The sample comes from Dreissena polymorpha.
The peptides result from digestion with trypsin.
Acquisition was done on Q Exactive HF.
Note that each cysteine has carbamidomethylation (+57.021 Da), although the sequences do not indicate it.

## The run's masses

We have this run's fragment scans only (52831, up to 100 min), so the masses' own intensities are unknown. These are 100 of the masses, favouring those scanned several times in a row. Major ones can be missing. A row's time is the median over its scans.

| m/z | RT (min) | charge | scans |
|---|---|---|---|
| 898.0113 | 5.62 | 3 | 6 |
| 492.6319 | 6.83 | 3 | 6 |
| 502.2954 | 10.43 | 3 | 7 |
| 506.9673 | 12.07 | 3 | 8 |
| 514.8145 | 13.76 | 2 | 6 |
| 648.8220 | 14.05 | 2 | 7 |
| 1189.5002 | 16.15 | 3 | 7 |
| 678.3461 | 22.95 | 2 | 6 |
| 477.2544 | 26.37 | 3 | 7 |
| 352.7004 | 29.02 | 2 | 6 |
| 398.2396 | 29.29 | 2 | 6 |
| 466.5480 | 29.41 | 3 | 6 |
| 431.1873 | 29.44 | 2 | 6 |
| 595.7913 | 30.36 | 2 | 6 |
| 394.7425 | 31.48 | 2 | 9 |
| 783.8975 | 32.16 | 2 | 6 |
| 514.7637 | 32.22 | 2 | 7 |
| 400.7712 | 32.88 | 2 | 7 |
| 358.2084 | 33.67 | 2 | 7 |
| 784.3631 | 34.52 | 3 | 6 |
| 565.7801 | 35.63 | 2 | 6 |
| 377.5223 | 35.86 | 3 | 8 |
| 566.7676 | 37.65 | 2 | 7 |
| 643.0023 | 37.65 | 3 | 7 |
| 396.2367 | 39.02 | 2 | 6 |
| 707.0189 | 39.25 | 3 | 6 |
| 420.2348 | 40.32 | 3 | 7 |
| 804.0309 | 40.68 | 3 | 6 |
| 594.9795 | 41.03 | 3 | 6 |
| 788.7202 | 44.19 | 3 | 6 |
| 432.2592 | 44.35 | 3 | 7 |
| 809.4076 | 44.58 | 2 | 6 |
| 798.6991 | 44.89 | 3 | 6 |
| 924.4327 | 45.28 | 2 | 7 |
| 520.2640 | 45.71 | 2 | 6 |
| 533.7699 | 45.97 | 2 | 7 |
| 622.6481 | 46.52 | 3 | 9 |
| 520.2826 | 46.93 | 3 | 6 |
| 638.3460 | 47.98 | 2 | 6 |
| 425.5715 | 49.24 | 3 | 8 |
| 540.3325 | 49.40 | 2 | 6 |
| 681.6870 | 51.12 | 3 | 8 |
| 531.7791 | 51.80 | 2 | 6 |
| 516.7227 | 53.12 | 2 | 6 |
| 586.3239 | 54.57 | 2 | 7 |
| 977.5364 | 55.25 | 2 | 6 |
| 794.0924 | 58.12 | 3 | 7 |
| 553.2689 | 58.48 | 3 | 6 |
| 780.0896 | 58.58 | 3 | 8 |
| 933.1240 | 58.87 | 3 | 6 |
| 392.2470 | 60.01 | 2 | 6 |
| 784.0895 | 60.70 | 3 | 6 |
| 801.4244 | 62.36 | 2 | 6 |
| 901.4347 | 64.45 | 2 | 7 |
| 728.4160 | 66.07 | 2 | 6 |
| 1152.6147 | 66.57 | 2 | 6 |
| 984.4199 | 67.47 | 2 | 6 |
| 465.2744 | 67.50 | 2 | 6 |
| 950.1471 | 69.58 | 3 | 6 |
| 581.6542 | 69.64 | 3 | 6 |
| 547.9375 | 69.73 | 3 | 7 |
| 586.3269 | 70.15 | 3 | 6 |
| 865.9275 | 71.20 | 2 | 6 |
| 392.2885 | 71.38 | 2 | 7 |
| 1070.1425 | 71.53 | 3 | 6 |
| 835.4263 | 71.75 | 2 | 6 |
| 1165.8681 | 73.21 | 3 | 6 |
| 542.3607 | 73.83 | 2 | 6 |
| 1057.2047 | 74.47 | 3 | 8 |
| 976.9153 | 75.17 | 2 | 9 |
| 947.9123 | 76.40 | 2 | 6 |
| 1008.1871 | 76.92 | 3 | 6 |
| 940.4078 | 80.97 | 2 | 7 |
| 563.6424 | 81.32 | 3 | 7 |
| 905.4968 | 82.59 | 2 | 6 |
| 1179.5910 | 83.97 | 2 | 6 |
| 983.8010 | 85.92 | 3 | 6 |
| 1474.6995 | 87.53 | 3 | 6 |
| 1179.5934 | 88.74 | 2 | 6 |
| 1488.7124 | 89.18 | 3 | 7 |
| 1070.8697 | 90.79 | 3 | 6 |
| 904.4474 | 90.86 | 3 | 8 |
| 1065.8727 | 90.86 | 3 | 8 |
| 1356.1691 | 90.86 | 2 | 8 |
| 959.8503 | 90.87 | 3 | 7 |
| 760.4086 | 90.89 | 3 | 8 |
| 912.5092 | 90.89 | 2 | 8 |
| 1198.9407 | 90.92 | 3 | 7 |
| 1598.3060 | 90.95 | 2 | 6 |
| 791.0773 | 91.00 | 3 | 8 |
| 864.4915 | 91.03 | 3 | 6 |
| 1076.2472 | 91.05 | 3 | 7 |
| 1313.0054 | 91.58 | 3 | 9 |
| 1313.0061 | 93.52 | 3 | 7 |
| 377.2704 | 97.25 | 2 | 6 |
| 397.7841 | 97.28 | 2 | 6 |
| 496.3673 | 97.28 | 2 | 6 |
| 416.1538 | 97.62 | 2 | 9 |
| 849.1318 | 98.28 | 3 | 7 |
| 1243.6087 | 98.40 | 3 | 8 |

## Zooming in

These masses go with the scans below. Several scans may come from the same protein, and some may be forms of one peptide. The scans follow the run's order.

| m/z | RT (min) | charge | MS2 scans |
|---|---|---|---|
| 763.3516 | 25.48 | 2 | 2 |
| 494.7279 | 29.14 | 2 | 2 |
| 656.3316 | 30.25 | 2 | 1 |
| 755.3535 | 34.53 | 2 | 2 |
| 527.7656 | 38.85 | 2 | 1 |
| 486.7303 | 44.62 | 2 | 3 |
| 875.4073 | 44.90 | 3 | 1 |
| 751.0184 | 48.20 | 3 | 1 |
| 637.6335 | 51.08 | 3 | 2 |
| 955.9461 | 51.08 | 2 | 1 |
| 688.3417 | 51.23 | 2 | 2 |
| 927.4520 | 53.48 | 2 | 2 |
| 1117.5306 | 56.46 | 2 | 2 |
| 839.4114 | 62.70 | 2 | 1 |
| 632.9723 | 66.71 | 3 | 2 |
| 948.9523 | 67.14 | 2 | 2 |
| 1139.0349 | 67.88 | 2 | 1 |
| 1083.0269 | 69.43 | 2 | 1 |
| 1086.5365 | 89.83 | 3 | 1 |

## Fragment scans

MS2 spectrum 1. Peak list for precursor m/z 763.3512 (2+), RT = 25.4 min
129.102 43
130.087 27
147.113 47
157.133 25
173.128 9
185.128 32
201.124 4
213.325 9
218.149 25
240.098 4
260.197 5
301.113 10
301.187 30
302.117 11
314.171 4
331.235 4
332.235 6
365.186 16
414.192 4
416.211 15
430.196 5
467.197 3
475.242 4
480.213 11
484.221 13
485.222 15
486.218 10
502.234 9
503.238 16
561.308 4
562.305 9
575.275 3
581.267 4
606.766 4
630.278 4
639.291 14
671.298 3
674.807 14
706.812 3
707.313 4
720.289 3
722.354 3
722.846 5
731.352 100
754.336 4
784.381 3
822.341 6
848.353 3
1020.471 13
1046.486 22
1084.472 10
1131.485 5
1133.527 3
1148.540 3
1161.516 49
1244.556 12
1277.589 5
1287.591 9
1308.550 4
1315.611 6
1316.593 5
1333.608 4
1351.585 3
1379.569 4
Sequence: LAEQGERFDDM[Oxidation]AK (confidence 99%)
Source protein: 14-3-3 domain-containing protein (DPMN_189858, A0A9D4IB75)
Fragment ions:
129.102: y1-H2O+
130.087: y1-NH3+
147.113: y1+
157.133: a2+
185.128: b2+
201.124: y2-NH3+
218.149: y2+
301.187: y3-CH4SO+
314.171: b3+
365.186: y3+
416.211: y4-CH4SO+
480.213: y4+
581.267: b10++
606.766: y10++
639.291: y11-CH4SO++
671.298: y11++
674.807: y12-CH4SO++
706.812: y12++
707.313: y12++ 13C
731.352: parent-CH4SO++
754.336: parent-H2O++
1020.471: y9-CH4SO+
1046.486: b9+
1084.472: y9+
1133.527: a10+
1161.516: b10+
1244.556: b11-CH4SO+
1308.550: b11+

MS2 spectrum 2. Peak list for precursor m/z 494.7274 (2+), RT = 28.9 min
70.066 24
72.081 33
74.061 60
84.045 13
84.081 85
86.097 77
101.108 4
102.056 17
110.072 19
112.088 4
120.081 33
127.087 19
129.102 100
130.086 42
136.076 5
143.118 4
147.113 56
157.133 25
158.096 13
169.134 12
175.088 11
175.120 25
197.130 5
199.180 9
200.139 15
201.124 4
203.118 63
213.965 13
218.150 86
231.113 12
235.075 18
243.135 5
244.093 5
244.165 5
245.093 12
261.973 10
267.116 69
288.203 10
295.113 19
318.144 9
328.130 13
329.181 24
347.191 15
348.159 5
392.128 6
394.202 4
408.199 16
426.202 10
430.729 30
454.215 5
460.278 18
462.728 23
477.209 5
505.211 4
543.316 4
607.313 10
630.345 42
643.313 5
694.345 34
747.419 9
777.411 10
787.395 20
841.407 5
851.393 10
Sequence: M[Oxidation]FSM[Oxidation]IEAK (confidence 99%)
Source protein: 14-3-3 domain-containing protein (DPMN_189858, A0A9D4IB75)
Fragment ions:
84.045: Imm-E-H2O
84.081: Imm-K-NH3
86.097: Imm-L/I
101.108: Imm-K
102.056: Imm-E
120.081: Imm-F
129.102: y1-H2O+
130.086: y1-NH3+
147.113: y1+
200.139: y2-H2O+
201.124: y2-NH3+
218.150: y2+
231.113: b2-CH4SO+
267.116: a2+
295.113: b2+
318.144: b3-CH4SO+
329.181: y3-H2O+
347.191: y3+
348.159: internal-SM[Oxidation]I
460.278: y4+
462.728: parent-CH4SO++
543.316: y5-CH4SO+
607.313: y5+
630.345: y6-CH4SO+
694.345: y6+
777.411: y7-CH4SO+
841.407: y7+

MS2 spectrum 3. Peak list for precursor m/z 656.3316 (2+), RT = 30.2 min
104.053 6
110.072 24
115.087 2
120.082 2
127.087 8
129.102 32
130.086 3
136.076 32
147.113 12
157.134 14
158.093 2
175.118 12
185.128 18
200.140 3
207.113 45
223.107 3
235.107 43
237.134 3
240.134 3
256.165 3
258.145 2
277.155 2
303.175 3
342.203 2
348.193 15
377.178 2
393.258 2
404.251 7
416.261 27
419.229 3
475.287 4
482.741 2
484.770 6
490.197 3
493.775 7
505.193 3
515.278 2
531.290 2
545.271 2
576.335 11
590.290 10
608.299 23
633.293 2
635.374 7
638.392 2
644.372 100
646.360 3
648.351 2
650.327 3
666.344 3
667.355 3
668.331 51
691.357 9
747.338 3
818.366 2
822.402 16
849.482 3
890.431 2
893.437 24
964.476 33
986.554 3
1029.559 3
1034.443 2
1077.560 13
Sequence: AYIAAMDTAKEK (confidence 99%)
Source protein: 14-3-3 domain-containing protein (DPMN_189858, A0A9D4IB75)
Fragment ions:
104.053: Imm-M
129.102: y1-H2O+
130.086: y1-NH3+
136.076: Imm-Y
147.113: y1+
207.113: a2+
235.107: b2+
256.165: internal-IAA
258.145: y2-H2O+
348.193: b3+
404.251: y3+
419.229: b4+
475.287: y4+
482.741: y9++
576.335: y5+
691.357: y6+
822.402: y7+
893.437: y8+
964.476: y9+
1077.560: y10+

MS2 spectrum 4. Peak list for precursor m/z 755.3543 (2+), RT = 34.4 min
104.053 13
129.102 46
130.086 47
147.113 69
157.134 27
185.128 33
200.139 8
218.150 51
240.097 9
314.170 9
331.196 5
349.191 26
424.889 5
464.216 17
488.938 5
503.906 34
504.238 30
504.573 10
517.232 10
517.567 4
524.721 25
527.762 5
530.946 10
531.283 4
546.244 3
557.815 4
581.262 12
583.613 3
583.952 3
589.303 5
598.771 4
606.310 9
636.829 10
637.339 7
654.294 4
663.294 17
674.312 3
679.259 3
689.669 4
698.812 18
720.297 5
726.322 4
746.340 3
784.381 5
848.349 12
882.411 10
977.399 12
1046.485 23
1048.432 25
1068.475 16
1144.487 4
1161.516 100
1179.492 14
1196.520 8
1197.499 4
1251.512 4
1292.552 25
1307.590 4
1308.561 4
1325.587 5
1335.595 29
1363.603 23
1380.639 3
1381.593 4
Relative to scan 1, this peptide measures about 15.99 Da lighter. The peaks in common include that scan's b2+, b3+, b9+, b10+, b10++, y1+ and y2+. Moved by the same mass, divided by the ion's charge: that scan's b11+ to 1292.552, y3+ to 349.191, y4+ to 464.216, y9+ to 1068.475, y10++ to 598.771.
Sequence: LAEQGERFDDMAK (confidence 99%)
Source protein: 14-3-3 domain-containing protein (DPMN_189858, A0A9D4IB75)
Fragment ions:
104.053: Imm-M
129.102: y1-H2O+
130.086: y1-NH3+
147.113: y1+
157.134: a2+
185.128: b2+
200.139: y2-H2O+
218.150: y2+
314.170: b3+
349.191: y3+
464.216: y4+
581.262: b10++
598.771: y10++
654.294: y11-H2O++
663.294: y11++
698.812: y12++
726.322: y6+
746.340: parent-H2O++
882.411: y7+
1046.485: b9+
1068.475: y9+
1144.487: b10-NH3+
1161.516: b10+
1292.552: b11+
1308.561: y11-NH3+
1325.587: y11+
1335.595: a12+
1363.603: b12+

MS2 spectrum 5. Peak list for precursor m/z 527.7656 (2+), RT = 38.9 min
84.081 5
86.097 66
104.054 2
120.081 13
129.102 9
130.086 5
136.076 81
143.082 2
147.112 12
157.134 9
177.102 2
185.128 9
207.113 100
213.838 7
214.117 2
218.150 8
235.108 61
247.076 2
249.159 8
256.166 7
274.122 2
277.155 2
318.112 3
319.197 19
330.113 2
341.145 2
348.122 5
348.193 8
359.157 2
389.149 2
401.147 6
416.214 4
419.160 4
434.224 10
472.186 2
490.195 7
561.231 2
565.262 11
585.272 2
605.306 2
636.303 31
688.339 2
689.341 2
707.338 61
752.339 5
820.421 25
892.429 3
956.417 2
Compared with scan 3, the neutral mass is about 257.13 Da lighter. The peaks in common include scan 3's b2+, b3+ and y1+. Shifted by that mass: scan 3's y4+ to 218.150 (y2+ here), y5+ to 319.197 (y3+ here), y6+ to 434.224 (y4+ here), y7+ to 565.262 (y5+ here), y8+ to 636.303 (y6+ here).
Sequence: AYIAAMDTAK (confidence 99%)
Source protein: 14-3-3 domain-containing protein (DPMN_189858, A0A9D4IB75)
Fragment ions:
84.081: Imm-K-NH3
86.097: Imm-L/I
104.054: Imm-M
129.102: y1-H2O+
130.086: y1-NH3+
136.076: Imm-Y
143.082: internal-AA
147.112: y1+
157.134: internal-IA-CO
185.128: internal-IA
207.113: a2+
218.150: y2+
235.108: b2+
247.076: internal-MD
249.159: internal-YI-CO
256.166: internal-IAA
274.122: internal-AAM
277.155: internal-YI
318.112: internal-AMD
319.197: y3+
330.113: internal-MDT-H2O
348.122: internal-MDT
348.193: b3+
389.149: internal-AAMD
416.214: y4-H2O+
419.160: internal-AMDT
434.224: y4+
565.262: y5+
636.303: y6+
707.338: y7+
820.421: y8+

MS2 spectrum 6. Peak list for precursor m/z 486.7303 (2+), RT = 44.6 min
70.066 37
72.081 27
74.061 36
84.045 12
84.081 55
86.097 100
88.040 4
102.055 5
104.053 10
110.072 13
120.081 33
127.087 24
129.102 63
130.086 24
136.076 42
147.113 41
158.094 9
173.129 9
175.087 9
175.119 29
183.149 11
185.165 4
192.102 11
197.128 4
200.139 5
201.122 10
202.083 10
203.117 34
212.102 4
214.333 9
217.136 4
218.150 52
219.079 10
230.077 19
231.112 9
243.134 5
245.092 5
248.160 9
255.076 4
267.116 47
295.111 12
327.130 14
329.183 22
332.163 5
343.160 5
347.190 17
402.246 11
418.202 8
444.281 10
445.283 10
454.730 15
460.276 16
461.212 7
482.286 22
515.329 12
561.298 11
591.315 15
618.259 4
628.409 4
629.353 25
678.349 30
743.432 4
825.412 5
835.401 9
Compared with scan 2, the neutral mass is about 15.99 Da lighter. The peaks in common include scan 2's b2+, y1+, y2+, y3+ and y4+. Shifted by that mass: scan 2's y5+ to 591.315, y6+ to 678.349, y7+ to 825.412.
Sequence: M[Oxidation]FSMIEAK (confidence 99%)
Source protein: 14-3-3 domain-containing protein (DPMN_189858, A0A9D4IB75)
Fragment ions:
84.045: Imm-E-H2O
84.081: Imm-K-NH3
86.097: Imm-L/I
102.055: Imm-E
104.053: Imm-M
120.081: Imm-F
129.102: y1-H2O+
130.086: y1-NH3+
147.113: y1+
200.139: y2-H2O+
201.122: y2-NH3+
218.150: y2+
231.112: b2-CH4SO+
267.116: a2+
295.111: b2+
329.183: y3-H2O+
332.163: internal-SMI
347.190: y3+
454.730: parent-CH4SO++
460.276: y4+
591.315: y5+
678.349: y6+
825.412: y7+

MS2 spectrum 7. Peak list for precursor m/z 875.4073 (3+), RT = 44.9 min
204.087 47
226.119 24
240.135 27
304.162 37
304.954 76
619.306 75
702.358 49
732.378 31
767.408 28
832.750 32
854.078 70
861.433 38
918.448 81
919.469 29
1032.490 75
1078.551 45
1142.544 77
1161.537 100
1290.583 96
Sequence: AM[Oxidation]REVVEM[Oxidation]LDKEENGELSVEER (confidence 90%)
Source protein: 14-3-3 domain-containing protein (DPMN_189858, A0A9D4IB75)
Fragment ions:
304.162: y2+
619.306: y5+
702.358: b6+
732.378: y6+
767.408: b7-CH4SO+
854.078: parent-CH4SO+++
861.433: y7+
918.448: y8+
1032.490: y9+
1142.544: b10-CH4SO+
1161.537: y10+
1290.583: y11+

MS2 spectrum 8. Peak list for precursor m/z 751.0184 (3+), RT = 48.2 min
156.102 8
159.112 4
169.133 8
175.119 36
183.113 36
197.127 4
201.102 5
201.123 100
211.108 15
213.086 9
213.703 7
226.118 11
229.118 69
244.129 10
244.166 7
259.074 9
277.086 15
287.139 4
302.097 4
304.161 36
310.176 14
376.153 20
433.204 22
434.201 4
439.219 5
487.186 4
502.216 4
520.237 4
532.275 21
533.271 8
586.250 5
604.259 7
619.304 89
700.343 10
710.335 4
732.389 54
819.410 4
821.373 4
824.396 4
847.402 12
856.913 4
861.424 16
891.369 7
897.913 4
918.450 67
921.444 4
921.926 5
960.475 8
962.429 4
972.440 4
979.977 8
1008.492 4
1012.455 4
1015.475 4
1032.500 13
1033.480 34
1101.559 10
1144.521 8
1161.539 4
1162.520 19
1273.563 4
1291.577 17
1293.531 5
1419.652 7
Compared with scan 7, this peptide measures about 373.17 Da lighter. Recurring here: scan 7's y2+, y5+, y6+, y7+ and y8+.
Sequence: EVVEM[Oxidation]LDKEEN[Deamidated]GELSVEER (confidence 95%)
Source protein: 14-3-3 domain-containing protein (DPMN_189858, A0A9D4IB75)
Fragment ions:
175.119: y1+
201.123: a2+
211.108: b2-H2O+
229.118: b2+
244.129: internal-DK
259.074: internal-EM[Oxidation]-H2O
277.086: internal-EM[Oxidation]
287.139: y2-NH3+
302.097: internal-EN[Deamidated]G
304.161: y2+
310.176: b3-H2O+
376.153: internal-VEM[Oxidation]
433.204: y3+
439.219: b4-H2O+
502.216: internal-DKEE
532.275: y4+
586.250: b5-H2O+
604.259: b5+
619.304: y5+
710.335: y12++
732.389: y6+
824.396: y14++
861.424: y7+
897.913: y15++
918.450: y8+
960.475: b8+
962.429: y16++
1015.475: y9-H2O+
1033.480: y9+
1144.521: y10-H2O+
1162.520: y10+
1273.563: y11-H2O+
1291.577: y11+
1419.652: y12+

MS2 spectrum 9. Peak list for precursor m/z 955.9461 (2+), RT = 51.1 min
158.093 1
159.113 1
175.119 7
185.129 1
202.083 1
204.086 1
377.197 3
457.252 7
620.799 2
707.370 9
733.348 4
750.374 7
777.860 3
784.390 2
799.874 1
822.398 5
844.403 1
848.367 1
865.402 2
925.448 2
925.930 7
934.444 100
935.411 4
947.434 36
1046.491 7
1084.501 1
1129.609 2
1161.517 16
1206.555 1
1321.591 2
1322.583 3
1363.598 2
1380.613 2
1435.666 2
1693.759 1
Sequence: LAEQGERFDDMAK[Carbamyl]AMR (confidence 40%)
Source protein: 14-3-3 domain-containing protein (DPMN_189858, A0A9D4IB75), if the peptide is right
Fragment ions:
158.093: y1-NH3+
175.119: y1+
185.129: b2+
377.197: y3+
733.348: y6-NH3+
750.374: y6+
784.390: b7+
865.402: y7+
947.434: parent-NH3++
1046.491: b9+
1161.517: b10+
1363.598: b12+

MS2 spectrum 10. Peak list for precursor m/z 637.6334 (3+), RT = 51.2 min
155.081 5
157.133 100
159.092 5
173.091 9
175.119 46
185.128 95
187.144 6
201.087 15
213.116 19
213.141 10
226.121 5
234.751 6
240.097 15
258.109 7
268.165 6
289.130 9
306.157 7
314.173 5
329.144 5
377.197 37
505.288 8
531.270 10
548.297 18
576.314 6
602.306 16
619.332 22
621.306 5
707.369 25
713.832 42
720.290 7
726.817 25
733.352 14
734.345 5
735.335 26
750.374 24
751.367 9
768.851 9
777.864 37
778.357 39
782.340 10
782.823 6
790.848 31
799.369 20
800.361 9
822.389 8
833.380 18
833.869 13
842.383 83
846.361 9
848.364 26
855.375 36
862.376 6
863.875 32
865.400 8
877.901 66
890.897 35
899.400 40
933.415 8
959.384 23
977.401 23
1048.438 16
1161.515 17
Relative to scan 4, the neutral mass is about 401.18 Da heavier. Shared peaks include scan 4's b2+, b3+ and b10+. Moved by the same mass, divided by the ion's charge: that scan's y1+ to 548.297 (y4+ here), y2+ to 619.332 (y5+ here), y3+ to 750.374 (y6+ here), y4+ to 865.400 (y7+ here), y10++ to 799.369 (y13++ here).
Sequence: LAEQGERFDDMAK[Carbamyl]AMR (confidence 90%)
Source protein: 14-3-3 domain-containing protein (DPMN_189858, A0A9D4IB75)
Fragment ions:
157.133: a2+
173.091: internal-AE-CO
175.119: y1+
185.128: b2+
201.087: internal-AE
240.097: internal-EQ-H2O
258.109: internal-EQ
289.130: y2-NH3+
306.157: y2+
314.173: b3+
329.144: internal-AEQ
377.197: y3+
531.270: y4-NH3+
548.297: y4+
602.306: y5-NH3+
619.332: y5+
726.817: y12-NH3++
733.352: y6-NH3+
735.335: y12++
750.374: y6+
790.848: y13-NH3++
799.369: y13++
848.364: y7-NH3+
855.375: y14-NH3++
863.875: y14++
865.400: y7+
890.897: y15-NH3++
899.400: y15++
1161.515: b10+

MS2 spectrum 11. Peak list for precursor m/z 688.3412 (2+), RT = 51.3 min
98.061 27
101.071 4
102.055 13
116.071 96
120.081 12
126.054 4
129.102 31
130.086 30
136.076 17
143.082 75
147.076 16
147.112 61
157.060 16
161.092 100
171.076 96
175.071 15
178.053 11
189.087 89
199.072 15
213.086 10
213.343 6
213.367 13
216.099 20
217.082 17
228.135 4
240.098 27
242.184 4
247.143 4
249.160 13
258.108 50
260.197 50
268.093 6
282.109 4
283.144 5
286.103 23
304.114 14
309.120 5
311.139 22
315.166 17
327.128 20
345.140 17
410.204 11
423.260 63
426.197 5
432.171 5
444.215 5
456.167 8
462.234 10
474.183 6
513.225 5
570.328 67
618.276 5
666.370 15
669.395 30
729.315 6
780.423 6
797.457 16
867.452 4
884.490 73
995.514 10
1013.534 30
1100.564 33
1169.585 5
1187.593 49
Sequence: STSSESQVFYLK (confidence 99%)
Source protein: 14-3-3 domain-containing protein (DPMN_189858, A0A9D4IB75)
Fragment ions:
101.071: Imm-Q
102.055: Imm-E
120.081: Imm-F
129.102: y1-H2O+
130.086: y1-NH3+
136.076: Imm-Y
147.076: internal-SS-CO
147.112: y1+
157.060: internal-SS-H2O
161.092: a2+
171.076: b2-H2O+
175.071: internal-SS
189.087: b2+
199.072: internal-SE-H2O
216.099: internal-SQ
217.082: internal-SE
228.135: internal-QV
242.184: y2-H2O+
247.143: internal-VF
258.108: b3-H2O+
260.197: y2+
283.144: internal-FY-CO
286.103: internal-SSE-H2O
304.114: internal-SSE
311.139: internal-FY
315.166: internal-SQV
345.140: b4-H2O+
410.204: internal-VFY
423.260: y3+
432.171: internal-SESQ
462.234: internal-SQVF
474.183: b5-H2O+
570.328: y4+
669.395: y5+
780.423: y6-NH3+
797.457: y6+
867.452: y7-NH3+
884.490: y7+
995.514: y8-H2O+
1013.534: y8+
1100.564: y9+
1169.585: y10-H2O+
1187.593: y10+

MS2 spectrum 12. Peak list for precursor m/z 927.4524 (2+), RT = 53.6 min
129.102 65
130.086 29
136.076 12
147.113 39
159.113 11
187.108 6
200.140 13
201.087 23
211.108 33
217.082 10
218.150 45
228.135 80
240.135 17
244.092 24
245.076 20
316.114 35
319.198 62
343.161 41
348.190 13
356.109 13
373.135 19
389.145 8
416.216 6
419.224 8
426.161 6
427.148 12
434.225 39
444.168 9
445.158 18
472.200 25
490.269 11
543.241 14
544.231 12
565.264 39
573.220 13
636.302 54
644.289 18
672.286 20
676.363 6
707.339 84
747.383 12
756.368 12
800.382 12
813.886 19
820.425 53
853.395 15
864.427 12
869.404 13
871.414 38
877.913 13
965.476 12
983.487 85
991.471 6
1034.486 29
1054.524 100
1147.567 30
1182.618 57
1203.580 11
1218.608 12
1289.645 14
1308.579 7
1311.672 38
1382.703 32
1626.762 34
Relative to scan 5, the neutral mass is about 799.37 Da heavier. The peaks in common include that scan's y1+, y2+, y3+, y4+, y5+, y6+, y7+ and y8+. Shifted by that mass: that scan's b2+ to 1034.486 (b9+ here), b3+ to 1147.567 (b10+ here).
Sequence: VQDEAEKAYIAAMDTAK (confidence 99%)
Source protein: 14-3-3 domain-containing protein (DPMN_189858, A0A9D4IB75)
Fragment ions:
129.102: y1-H2O+
130.086: y1-NH3+
136.076: Imm-Y
147.113: y1+
200.140: a2+
201.087: internal-EA
211.108: b2-NH3+
217.082: internal-DT
218.150: y2+
228.135: b2+
244.092: internal-QD
245.076: internal-DE
316.114: internal-DEA
319.198: y3+
343.161: b3+
348.190: internal-AYI
373.135: internal-QDE
416.216: y4-H2O+
434.225: y4+
445.158: internal-DEAE
472.200: b4+
543.241: b5+
565.264: y5+
636.302: y6+
644.289: a6+
672.286: b6+
707.339: y7+
756.368: y14++
800.382: b7+
813.886: y15++
820.425: y8+
853.395: b8-H2O+
869.404: y16-NH3++
871.414: b8+
877.913: y16++
965.476: y9-H2O+
983.487: y9+
1034.486: b9+
1054.524: y10+
1147.567: b10+
1182.618: y11+
1218.608: b11+
1289.645: b12+
1311.672: y12+
1382.703: y13+
1626.762: y15+

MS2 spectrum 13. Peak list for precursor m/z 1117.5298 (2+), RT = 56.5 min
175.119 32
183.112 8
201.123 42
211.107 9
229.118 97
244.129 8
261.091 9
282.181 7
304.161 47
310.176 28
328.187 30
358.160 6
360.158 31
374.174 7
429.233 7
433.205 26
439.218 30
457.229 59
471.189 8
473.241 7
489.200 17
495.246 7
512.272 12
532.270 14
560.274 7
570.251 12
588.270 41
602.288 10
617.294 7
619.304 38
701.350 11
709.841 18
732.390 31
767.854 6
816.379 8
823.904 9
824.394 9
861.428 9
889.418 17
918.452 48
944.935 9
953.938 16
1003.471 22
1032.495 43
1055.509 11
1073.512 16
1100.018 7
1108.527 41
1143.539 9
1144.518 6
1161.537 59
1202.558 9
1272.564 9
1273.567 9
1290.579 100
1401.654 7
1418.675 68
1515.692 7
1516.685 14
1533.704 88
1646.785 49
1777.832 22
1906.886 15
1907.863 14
Against scan 8, this peptide measures about 16.99 Da lighter. Recurring here: that scan's y1+, y2+, y3+, y4+, y5+, y6+, y7+ and y8+. Shifted by that mass, divided by the ion's charge: scan 8's y15++ to 889.418, y16++ to 953.938.
Sequence: EVVEMLDKEENGELSVEER (confidence 99%)
Source protein: 14-3-3 domain-containing protein (DPMN_189858, A0A9D4IB75)
Fragment ions:
175.119: y1+
201.123: a2+
211.107: b2-H2O+
229.118: b2+
244.129: internal-DK
261.091: internal-EM
304.161: y2+
310.176: b3-H2O+
328.187: b3+
358.160: internal-VEE
360.158: internal-VEM
374.174: internal-EML
429.233: a4+
433.205: y3+
439.218: b4-H2O+
457.229: b4+
473.241: internal-VEML
489.200: internal-EMLD
532.270: y4+
560.274: a5+
588.270: b5+
619.304: y5+
701.350: b6+
709.841: y12++
732.390: y6+
816.379: b7+
823.904: y14++
861.428: y7+
889.418: y15++
918.452: y8+
944.935: y16-H2O++
953.938: y16++
1003.471: y17++
1032.495: y9+
1055.509: b9-H2O+
1073.512: b9+
1108.527: parent-H2O++
1144.518: y10-NH3+
1161.537: y10+
1202.558: b10+
1272.564: y11-H2O+
1273.567: y11-H2O+ 13C
1290.579: y11+
1401.654: y12-NH3+
1418.675: y12+
1515.692: y13-H2O+
1516.685: y13-NH3+
1533.704: y13+
1646.785: y14+
1777.832: y15+

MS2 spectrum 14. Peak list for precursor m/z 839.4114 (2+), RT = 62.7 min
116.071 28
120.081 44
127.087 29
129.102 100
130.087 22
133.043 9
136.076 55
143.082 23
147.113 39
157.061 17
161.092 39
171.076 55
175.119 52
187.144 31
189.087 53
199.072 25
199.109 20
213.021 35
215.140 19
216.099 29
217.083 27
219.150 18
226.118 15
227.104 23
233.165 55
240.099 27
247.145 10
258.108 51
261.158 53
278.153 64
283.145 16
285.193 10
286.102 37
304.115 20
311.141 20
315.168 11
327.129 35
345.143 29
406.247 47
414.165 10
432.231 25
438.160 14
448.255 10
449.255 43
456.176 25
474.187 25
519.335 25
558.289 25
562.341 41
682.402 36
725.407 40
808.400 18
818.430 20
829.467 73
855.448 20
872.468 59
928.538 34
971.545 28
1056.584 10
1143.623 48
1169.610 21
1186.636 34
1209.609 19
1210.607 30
Against scan 11, the neutral mass is about 302.14 Da heavier. Recurring here: that scan's b2+ and y1+. Shifted by that mass: that scan's y2+ to 562.341 (y4+ here), y3+ to 725.407 (y5+ here), y4+ to 872.468 (y6+ here), y5+ to 971.545 (y7+ here), y7+ to 1186.636 (y9+ here).
Sequence: STSSESQVFYLK[Carbamyl]MK (confidence 85%)
Source protein: 14-3-3 domain-containing protein (DPMN_189858, A0A9D4IB75)
Fragment ions:
120.081: Imm-F
129.102: y1-H2O+
130.087: y1-NH3+
136.076: Imm-Y
147.113: y1+
161.092: a2+
171.076: b2-H2O+
189.087: b2+
258.108: b3-H2O+
278.153: y2+
286.102: internal-SSE-H2O
304.115: internal-SSE
315.168: internal-SQV
345.143: b4-H2O+
432.231: y3-NH3+
448.255: internal-YLK[Carbamyl]
449.255: y3+
474.187: b5-H2O+
562.341: y4+
725.407: y5+
855.448: y6-NH3+
872.468: y6+
971.545: y7+
1169.610: y9-NH3+
1186.636: y9+

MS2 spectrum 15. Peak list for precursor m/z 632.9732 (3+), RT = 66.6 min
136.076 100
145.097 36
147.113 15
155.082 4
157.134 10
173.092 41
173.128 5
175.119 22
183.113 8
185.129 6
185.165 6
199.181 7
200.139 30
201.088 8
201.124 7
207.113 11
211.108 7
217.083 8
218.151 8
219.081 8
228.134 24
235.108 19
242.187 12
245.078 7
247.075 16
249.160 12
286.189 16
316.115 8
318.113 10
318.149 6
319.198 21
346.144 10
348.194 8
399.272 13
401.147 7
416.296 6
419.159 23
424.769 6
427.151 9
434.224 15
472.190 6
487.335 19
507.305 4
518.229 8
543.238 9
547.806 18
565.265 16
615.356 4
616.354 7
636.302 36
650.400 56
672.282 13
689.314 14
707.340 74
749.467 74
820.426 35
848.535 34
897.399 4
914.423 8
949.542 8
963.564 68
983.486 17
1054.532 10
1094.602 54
Sequence: no peptide assigned

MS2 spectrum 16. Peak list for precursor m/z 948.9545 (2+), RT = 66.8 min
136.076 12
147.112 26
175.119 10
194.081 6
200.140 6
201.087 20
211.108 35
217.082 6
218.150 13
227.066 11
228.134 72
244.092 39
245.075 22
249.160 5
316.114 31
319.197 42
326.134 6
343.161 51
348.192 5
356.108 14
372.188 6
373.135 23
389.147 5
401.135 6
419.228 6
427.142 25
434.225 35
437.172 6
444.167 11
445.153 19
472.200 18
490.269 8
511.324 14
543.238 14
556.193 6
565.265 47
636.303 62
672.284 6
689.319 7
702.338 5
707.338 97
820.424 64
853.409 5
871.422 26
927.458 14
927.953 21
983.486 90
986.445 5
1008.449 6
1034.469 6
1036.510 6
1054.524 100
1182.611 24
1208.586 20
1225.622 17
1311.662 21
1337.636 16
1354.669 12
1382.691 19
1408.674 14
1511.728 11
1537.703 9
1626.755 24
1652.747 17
Relative to scan 12, the neutral mass is about 43.00 Da heavier. Shared peaks include that scan's y3+, y4+, y5+, y6+, y7+, y8+, y9+ and y10+. Moved by the same mass: that scan's y11+ to 1225.622, y12+ to 1354.669.
Sequence: VQDEAEK[Carbamyl]AYIAAMDTAK (confidence 90%)
Source protein: 14-3-3 domain-containing protein (DPMN_189858, A0A9D4IB75)
Fragment ions:
136.076: Imm-Y
147.112: y1+
200.140: a2+
201.087: internal-EA
211.108: b2-NH3+
217.082: internal-DT
218.150: y2+
227.066: internal-DE-H2O
228.134: b2+
244.092: internal-QD
245.075: internal-DE
316.114: internal-DEA
319.197: y3+
326.134: b3-NH3+
343.161: b3+
348.192: internal-AYI
372.188: internal-AEK[Carbamyl]
373.135: internal-QDE
389.147: internal-AAMD
419.228: internal-AYIA
434.225: y4+
445.153: internal-DEAE
472.200: b4+
543.238: b5+
565.265: y5+
636.303: y6+
672.284: b6+
707.338: y7+
820.424: y8+
983.486: y9+
1036.510: y10-H2O+
1054.524: y10+
1208.586: y11-NH3+
1225.622: y11+
1337.636: y12-NH3+
1354.669: y12+
1408.674: y13-NH3+
1652.747: y15-NH3+

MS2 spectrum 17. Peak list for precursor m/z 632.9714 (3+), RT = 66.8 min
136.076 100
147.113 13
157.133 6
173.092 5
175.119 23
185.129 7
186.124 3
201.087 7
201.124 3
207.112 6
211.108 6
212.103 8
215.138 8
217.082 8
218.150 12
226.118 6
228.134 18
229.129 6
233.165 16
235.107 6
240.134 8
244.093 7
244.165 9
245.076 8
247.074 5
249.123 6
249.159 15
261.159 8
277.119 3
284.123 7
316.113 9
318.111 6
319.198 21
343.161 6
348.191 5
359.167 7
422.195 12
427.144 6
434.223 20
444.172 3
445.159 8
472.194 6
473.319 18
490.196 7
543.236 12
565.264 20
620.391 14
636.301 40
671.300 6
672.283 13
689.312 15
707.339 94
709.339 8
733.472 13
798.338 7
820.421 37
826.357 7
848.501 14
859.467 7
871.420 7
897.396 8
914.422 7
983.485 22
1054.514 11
The same neutral mass as scan 16, in a different charge state and at about the same time. The peaks in common include that scan's y3+, y4+, y5+, y6+, y7+, y8+, y9+ and y10+.
Sequence: VQDEAEK[Carbamyl]AYIAAMDTAK (confidence 90%)
Source protein: 14-3-3 domain-containing protein (DPMN_189858, A0A9D4IB75)
Fragment ions:
136.076: Imm-Y
147.113: y1+
157.133: internal-IA-CO
173.092: internal-TA
185.129: internal-IA
201.087: internal-EA
201.124: y2-NH3+
207.112: internal-AY-CO
211.108: b2-NH3+
217.082: internal-DT
218.150: y2+
228.134: b2+
235.107: internal-AY
244.093: internal-QD
245.076: internal-DE
247.074: internal-MD
316.113: internal-DEA
318.111: internal-AMD
319.198: y3+
343.161: b3+
348.191: internal-AYI
422.195: b7++
434.223: y4+
444.172: internal-QDEA
445.159: internal-DEAE
543.236: b5+
565.264: y5+
636.301: y6+
672.283: b6+
707.339: y7+
820.421: y8+
826.357: b7-NH3+
897.396: b8-NH3+
914.422: b8+
983.485: y9+
1054.514: y10+

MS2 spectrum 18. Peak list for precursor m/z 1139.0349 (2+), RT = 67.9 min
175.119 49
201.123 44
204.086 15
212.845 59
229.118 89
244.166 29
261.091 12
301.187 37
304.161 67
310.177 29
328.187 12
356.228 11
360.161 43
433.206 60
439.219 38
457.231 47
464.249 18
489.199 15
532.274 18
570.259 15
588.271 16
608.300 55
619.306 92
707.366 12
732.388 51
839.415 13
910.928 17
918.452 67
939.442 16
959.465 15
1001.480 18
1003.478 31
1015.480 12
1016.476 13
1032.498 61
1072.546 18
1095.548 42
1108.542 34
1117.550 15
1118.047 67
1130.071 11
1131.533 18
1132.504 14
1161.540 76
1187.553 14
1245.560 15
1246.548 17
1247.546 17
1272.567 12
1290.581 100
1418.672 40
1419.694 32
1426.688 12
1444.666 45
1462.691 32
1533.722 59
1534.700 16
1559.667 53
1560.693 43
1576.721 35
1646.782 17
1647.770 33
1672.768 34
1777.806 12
Sequence: EVVEMLDK[Carbamyl]EENGELSVEER (confidence 45%)
Source protein: 14-3-3 domain-containing protein (DPMN_189858, A0A9D4IB75), if the peptide is right
Fragment ions:
175.119: y1+
201.123: a2+
229.118: b2+
261.091: internal-EM
304.161: y2+
310.177: b3-H2O+
328.187: b3+
360.161: internal-VEM
433.206: y3+
439.219: b4-H2O+
457.231: b4+
489.199: internal-EMLD
532.274: y4+
570.259: b5-H2O+
588.271: b5+
619.306: y5+
732.388: y6+
910.928: y15++
918.452: y8+
1015.480: y9-NH3+
1016.476: y17-NH3++
1032.498: y9+
1161.540: y10+
1245.560: b10+
1272.567: y11-H2O+
1290.581: y11+
1444.666: y12-NH3+
1559.667: y13-NH3+
1576.721: y13+
1672.768: y14-NH3+

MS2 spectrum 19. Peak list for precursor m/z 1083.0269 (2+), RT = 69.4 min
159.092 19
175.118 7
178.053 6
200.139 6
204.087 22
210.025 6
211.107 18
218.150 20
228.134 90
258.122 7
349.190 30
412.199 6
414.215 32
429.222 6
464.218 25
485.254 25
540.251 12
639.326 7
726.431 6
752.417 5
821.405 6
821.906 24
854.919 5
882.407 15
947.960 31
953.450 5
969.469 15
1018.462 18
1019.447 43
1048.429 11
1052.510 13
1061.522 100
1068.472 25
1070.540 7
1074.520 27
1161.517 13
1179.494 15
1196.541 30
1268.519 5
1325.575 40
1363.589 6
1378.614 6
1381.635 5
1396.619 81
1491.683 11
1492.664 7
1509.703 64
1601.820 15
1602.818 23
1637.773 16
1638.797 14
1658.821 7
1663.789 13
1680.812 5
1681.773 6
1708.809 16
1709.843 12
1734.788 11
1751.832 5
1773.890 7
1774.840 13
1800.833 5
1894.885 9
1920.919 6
Relative to scan 4, the neutral mass is about 655.35 Da heavier. The peaks in common include scan 4's y2+, y3+, y4+, y7+, y9+ and y11+.
Sequence: VQWAK[Carbamyl]LAEQGERFDDMAK (confidence 90%)
Source protein: 14-3-3 domain-containing protein (DPMN_189858, A0A9D4IB75)
Fragment ions:
159.092: Imm-W
200.139: a2+
211.107: b2-NH3+
218.150: y2+
228.134: b2+
258.122: internal-WA
349.190: y3+
414.215: b3+
429.222: internal-WAK[Carbamyl]
464.218: y4+
485.254: b4+
639.326: b5-NH3+
752.417: b6-NH3+
882.407: y7+
969.469: y16++
1068.472: y9+
1074.520: parent-NH3++
1196.541: y10+
1325.575: y11+
1378.614: y12-H2O+
1396.619: y12+
1491.683: y13-H2O+
1492.664: y13-NH3+
1509.703: y13+
1663.789: y14-NH3+
1680.812: y14+
1751.832: y15+
1920.919: y16-NH3+

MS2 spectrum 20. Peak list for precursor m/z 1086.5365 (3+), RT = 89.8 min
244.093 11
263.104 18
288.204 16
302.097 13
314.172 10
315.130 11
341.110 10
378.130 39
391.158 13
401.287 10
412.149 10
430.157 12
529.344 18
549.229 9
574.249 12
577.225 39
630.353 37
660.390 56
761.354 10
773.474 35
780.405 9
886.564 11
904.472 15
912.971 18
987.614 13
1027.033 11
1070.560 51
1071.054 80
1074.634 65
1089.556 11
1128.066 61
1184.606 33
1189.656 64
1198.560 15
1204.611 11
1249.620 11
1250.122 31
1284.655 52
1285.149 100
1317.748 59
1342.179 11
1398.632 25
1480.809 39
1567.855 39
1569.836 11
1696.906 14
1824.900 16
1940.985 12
Sequence: GAFDDAIAELDSLDQESYKDSTLIMQLLR (confidence 99%)
Source protein: 14-3-3 domain-containing protein (DPMN_189858, A0A9D4IB75)
Fragment ions:
244.093: internal-DQ
263.104: internal-FD
288.204: y2+
302.097: internal-DDA
314.172: internal-IAE
378.130: internal-FDD
391.158: b4+
401.287: y3+
529.344: y4+
549.229: a6+
577.225: b6+
660.390: y5+
761.354: b8+
773.474: y6+
886.564: y7+
904.472: y15-NH3++
912.971: y15++
987.614: y8+
1027.033: y17++
1070.560: y18++
1071.054: y18++ 13C
1074.634: y9+
1128.066: y19++
1184.606: y20++
1189.656: y10+
1284.655: y22++
1285.149: y22++ 13C
1317.748: y11+
1480.809: y12+
1567.855: y13+
1696.906: y14+

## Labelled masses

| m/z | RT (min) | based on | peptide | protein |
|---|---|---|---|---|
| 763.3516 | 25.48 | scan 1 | LAEQGERFDDM[Oxidation]AK | 14-3-3 domain-containing protein (A0A9D4IB75) |
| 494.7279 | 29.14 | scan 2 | M[Oxidation]FSM[Oxidation]IEAK | 14-3-3 domain-containing protein (A0A9D4IB75) |
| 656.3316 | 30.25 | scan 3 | AYIAAMDTAKEK | 14-3-3 domain-containing protein (A0A9D4IB75) |
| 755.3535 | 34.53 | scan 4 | LAEQGERFDDMAK | 14-3-3 domain-containing protein (A0A9D4IB75) |
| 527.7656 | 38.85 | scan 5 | AYIAAMDTAK | 14-3-3 domain-containing protein (A0A9D4IB75) |
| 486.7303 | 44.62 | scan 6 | M[Oxidation]FSMIEAK | 14-3-3 domain-containing protein (A0A9D4IB75) |
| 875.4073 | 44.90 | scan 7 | AM[Oxidation]REVVEM[Oxidation]LDKEENGELSVEER | 14-3-3 domain-containing protein (A0A9D4IB75) |
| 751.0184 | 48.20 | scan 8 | EVVEM[Oxidation]LDKEEN[Deamidated]GELSVEER | 14-3-3 domain-containing protein (A0A9D4IB75) |
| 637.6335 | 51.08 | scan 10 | LAEQGERFDDMAK[Carbamyl]AMR | 14-3-3 domain-containing protein (A0A9D4IB75) |
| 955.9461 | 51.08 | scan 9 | LAEQGERFDDMAK[Carbamyl]AMR (only a guess) | 14-3-3 domain-containing protein (A0A9D4IB75), if the peptide is right |
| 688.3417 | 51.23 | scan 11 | STSSESQVFYLK | 14-3-3 domain-containing protein (A0A9D4IB75) |
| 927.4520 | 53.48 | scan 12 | VQDEAEKAYIAAMDTAK | 14-3-3 domain-containing protein (A0A9D4IB75) |
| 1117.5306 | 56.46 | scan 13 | EVVEMLDKEENGELSVEER | 14-3-3 domain-containing protein (A0A9D4IB75) |
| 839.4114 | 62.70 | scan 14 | STSSESQVFYLK[Carbamyl]MK | 14-3-3 domain-containing protein (A0A9D4IB75) |
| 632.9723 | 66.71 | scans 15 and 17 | VQDEAEK[Carbamyl]AYIAAMDTAK | 14-3-3 domain-containing protein (A0A9D4IB75) |
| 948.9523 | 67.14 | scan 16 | VQDEAEK[Carbamyl]AYIAAMDTAK | 14-3-3 domain-containing protein (A0A9D4IB75) |
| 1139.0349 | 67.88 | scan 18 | EVVEMLDK[Carbamyl]EENGELSVEER (only a guess) | 14-3-3 domain-containing protein (A0A9D4IB75), if the peptide is right |
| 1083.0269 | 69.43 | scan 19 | VQWAK[Carbamyl]LAEQGERFDDMAK | 14-3-3 domain-containing protein (A0A9D4IB75) |
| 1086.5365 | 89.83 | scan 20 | GAFDDAIAELDSLDQESYKDSTLIMQLLR | 14-3-3 domain-containing protein (A0A9D4IB75) |

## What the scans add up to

- Scans 1, 2, 3, 4, 5, 6, 7, 8, 10, 11, 12, 13, 14, 16, 17, 19 and 20: 12 peptides of 14-3-3 domain-containing protein (DPMN_189858, A0A9D4IB75). These scans cover residues 8-47, 67-74, 116-129, 148-166 and 201-229 of its 248 residues. Scans 9 and 18 may belong here too.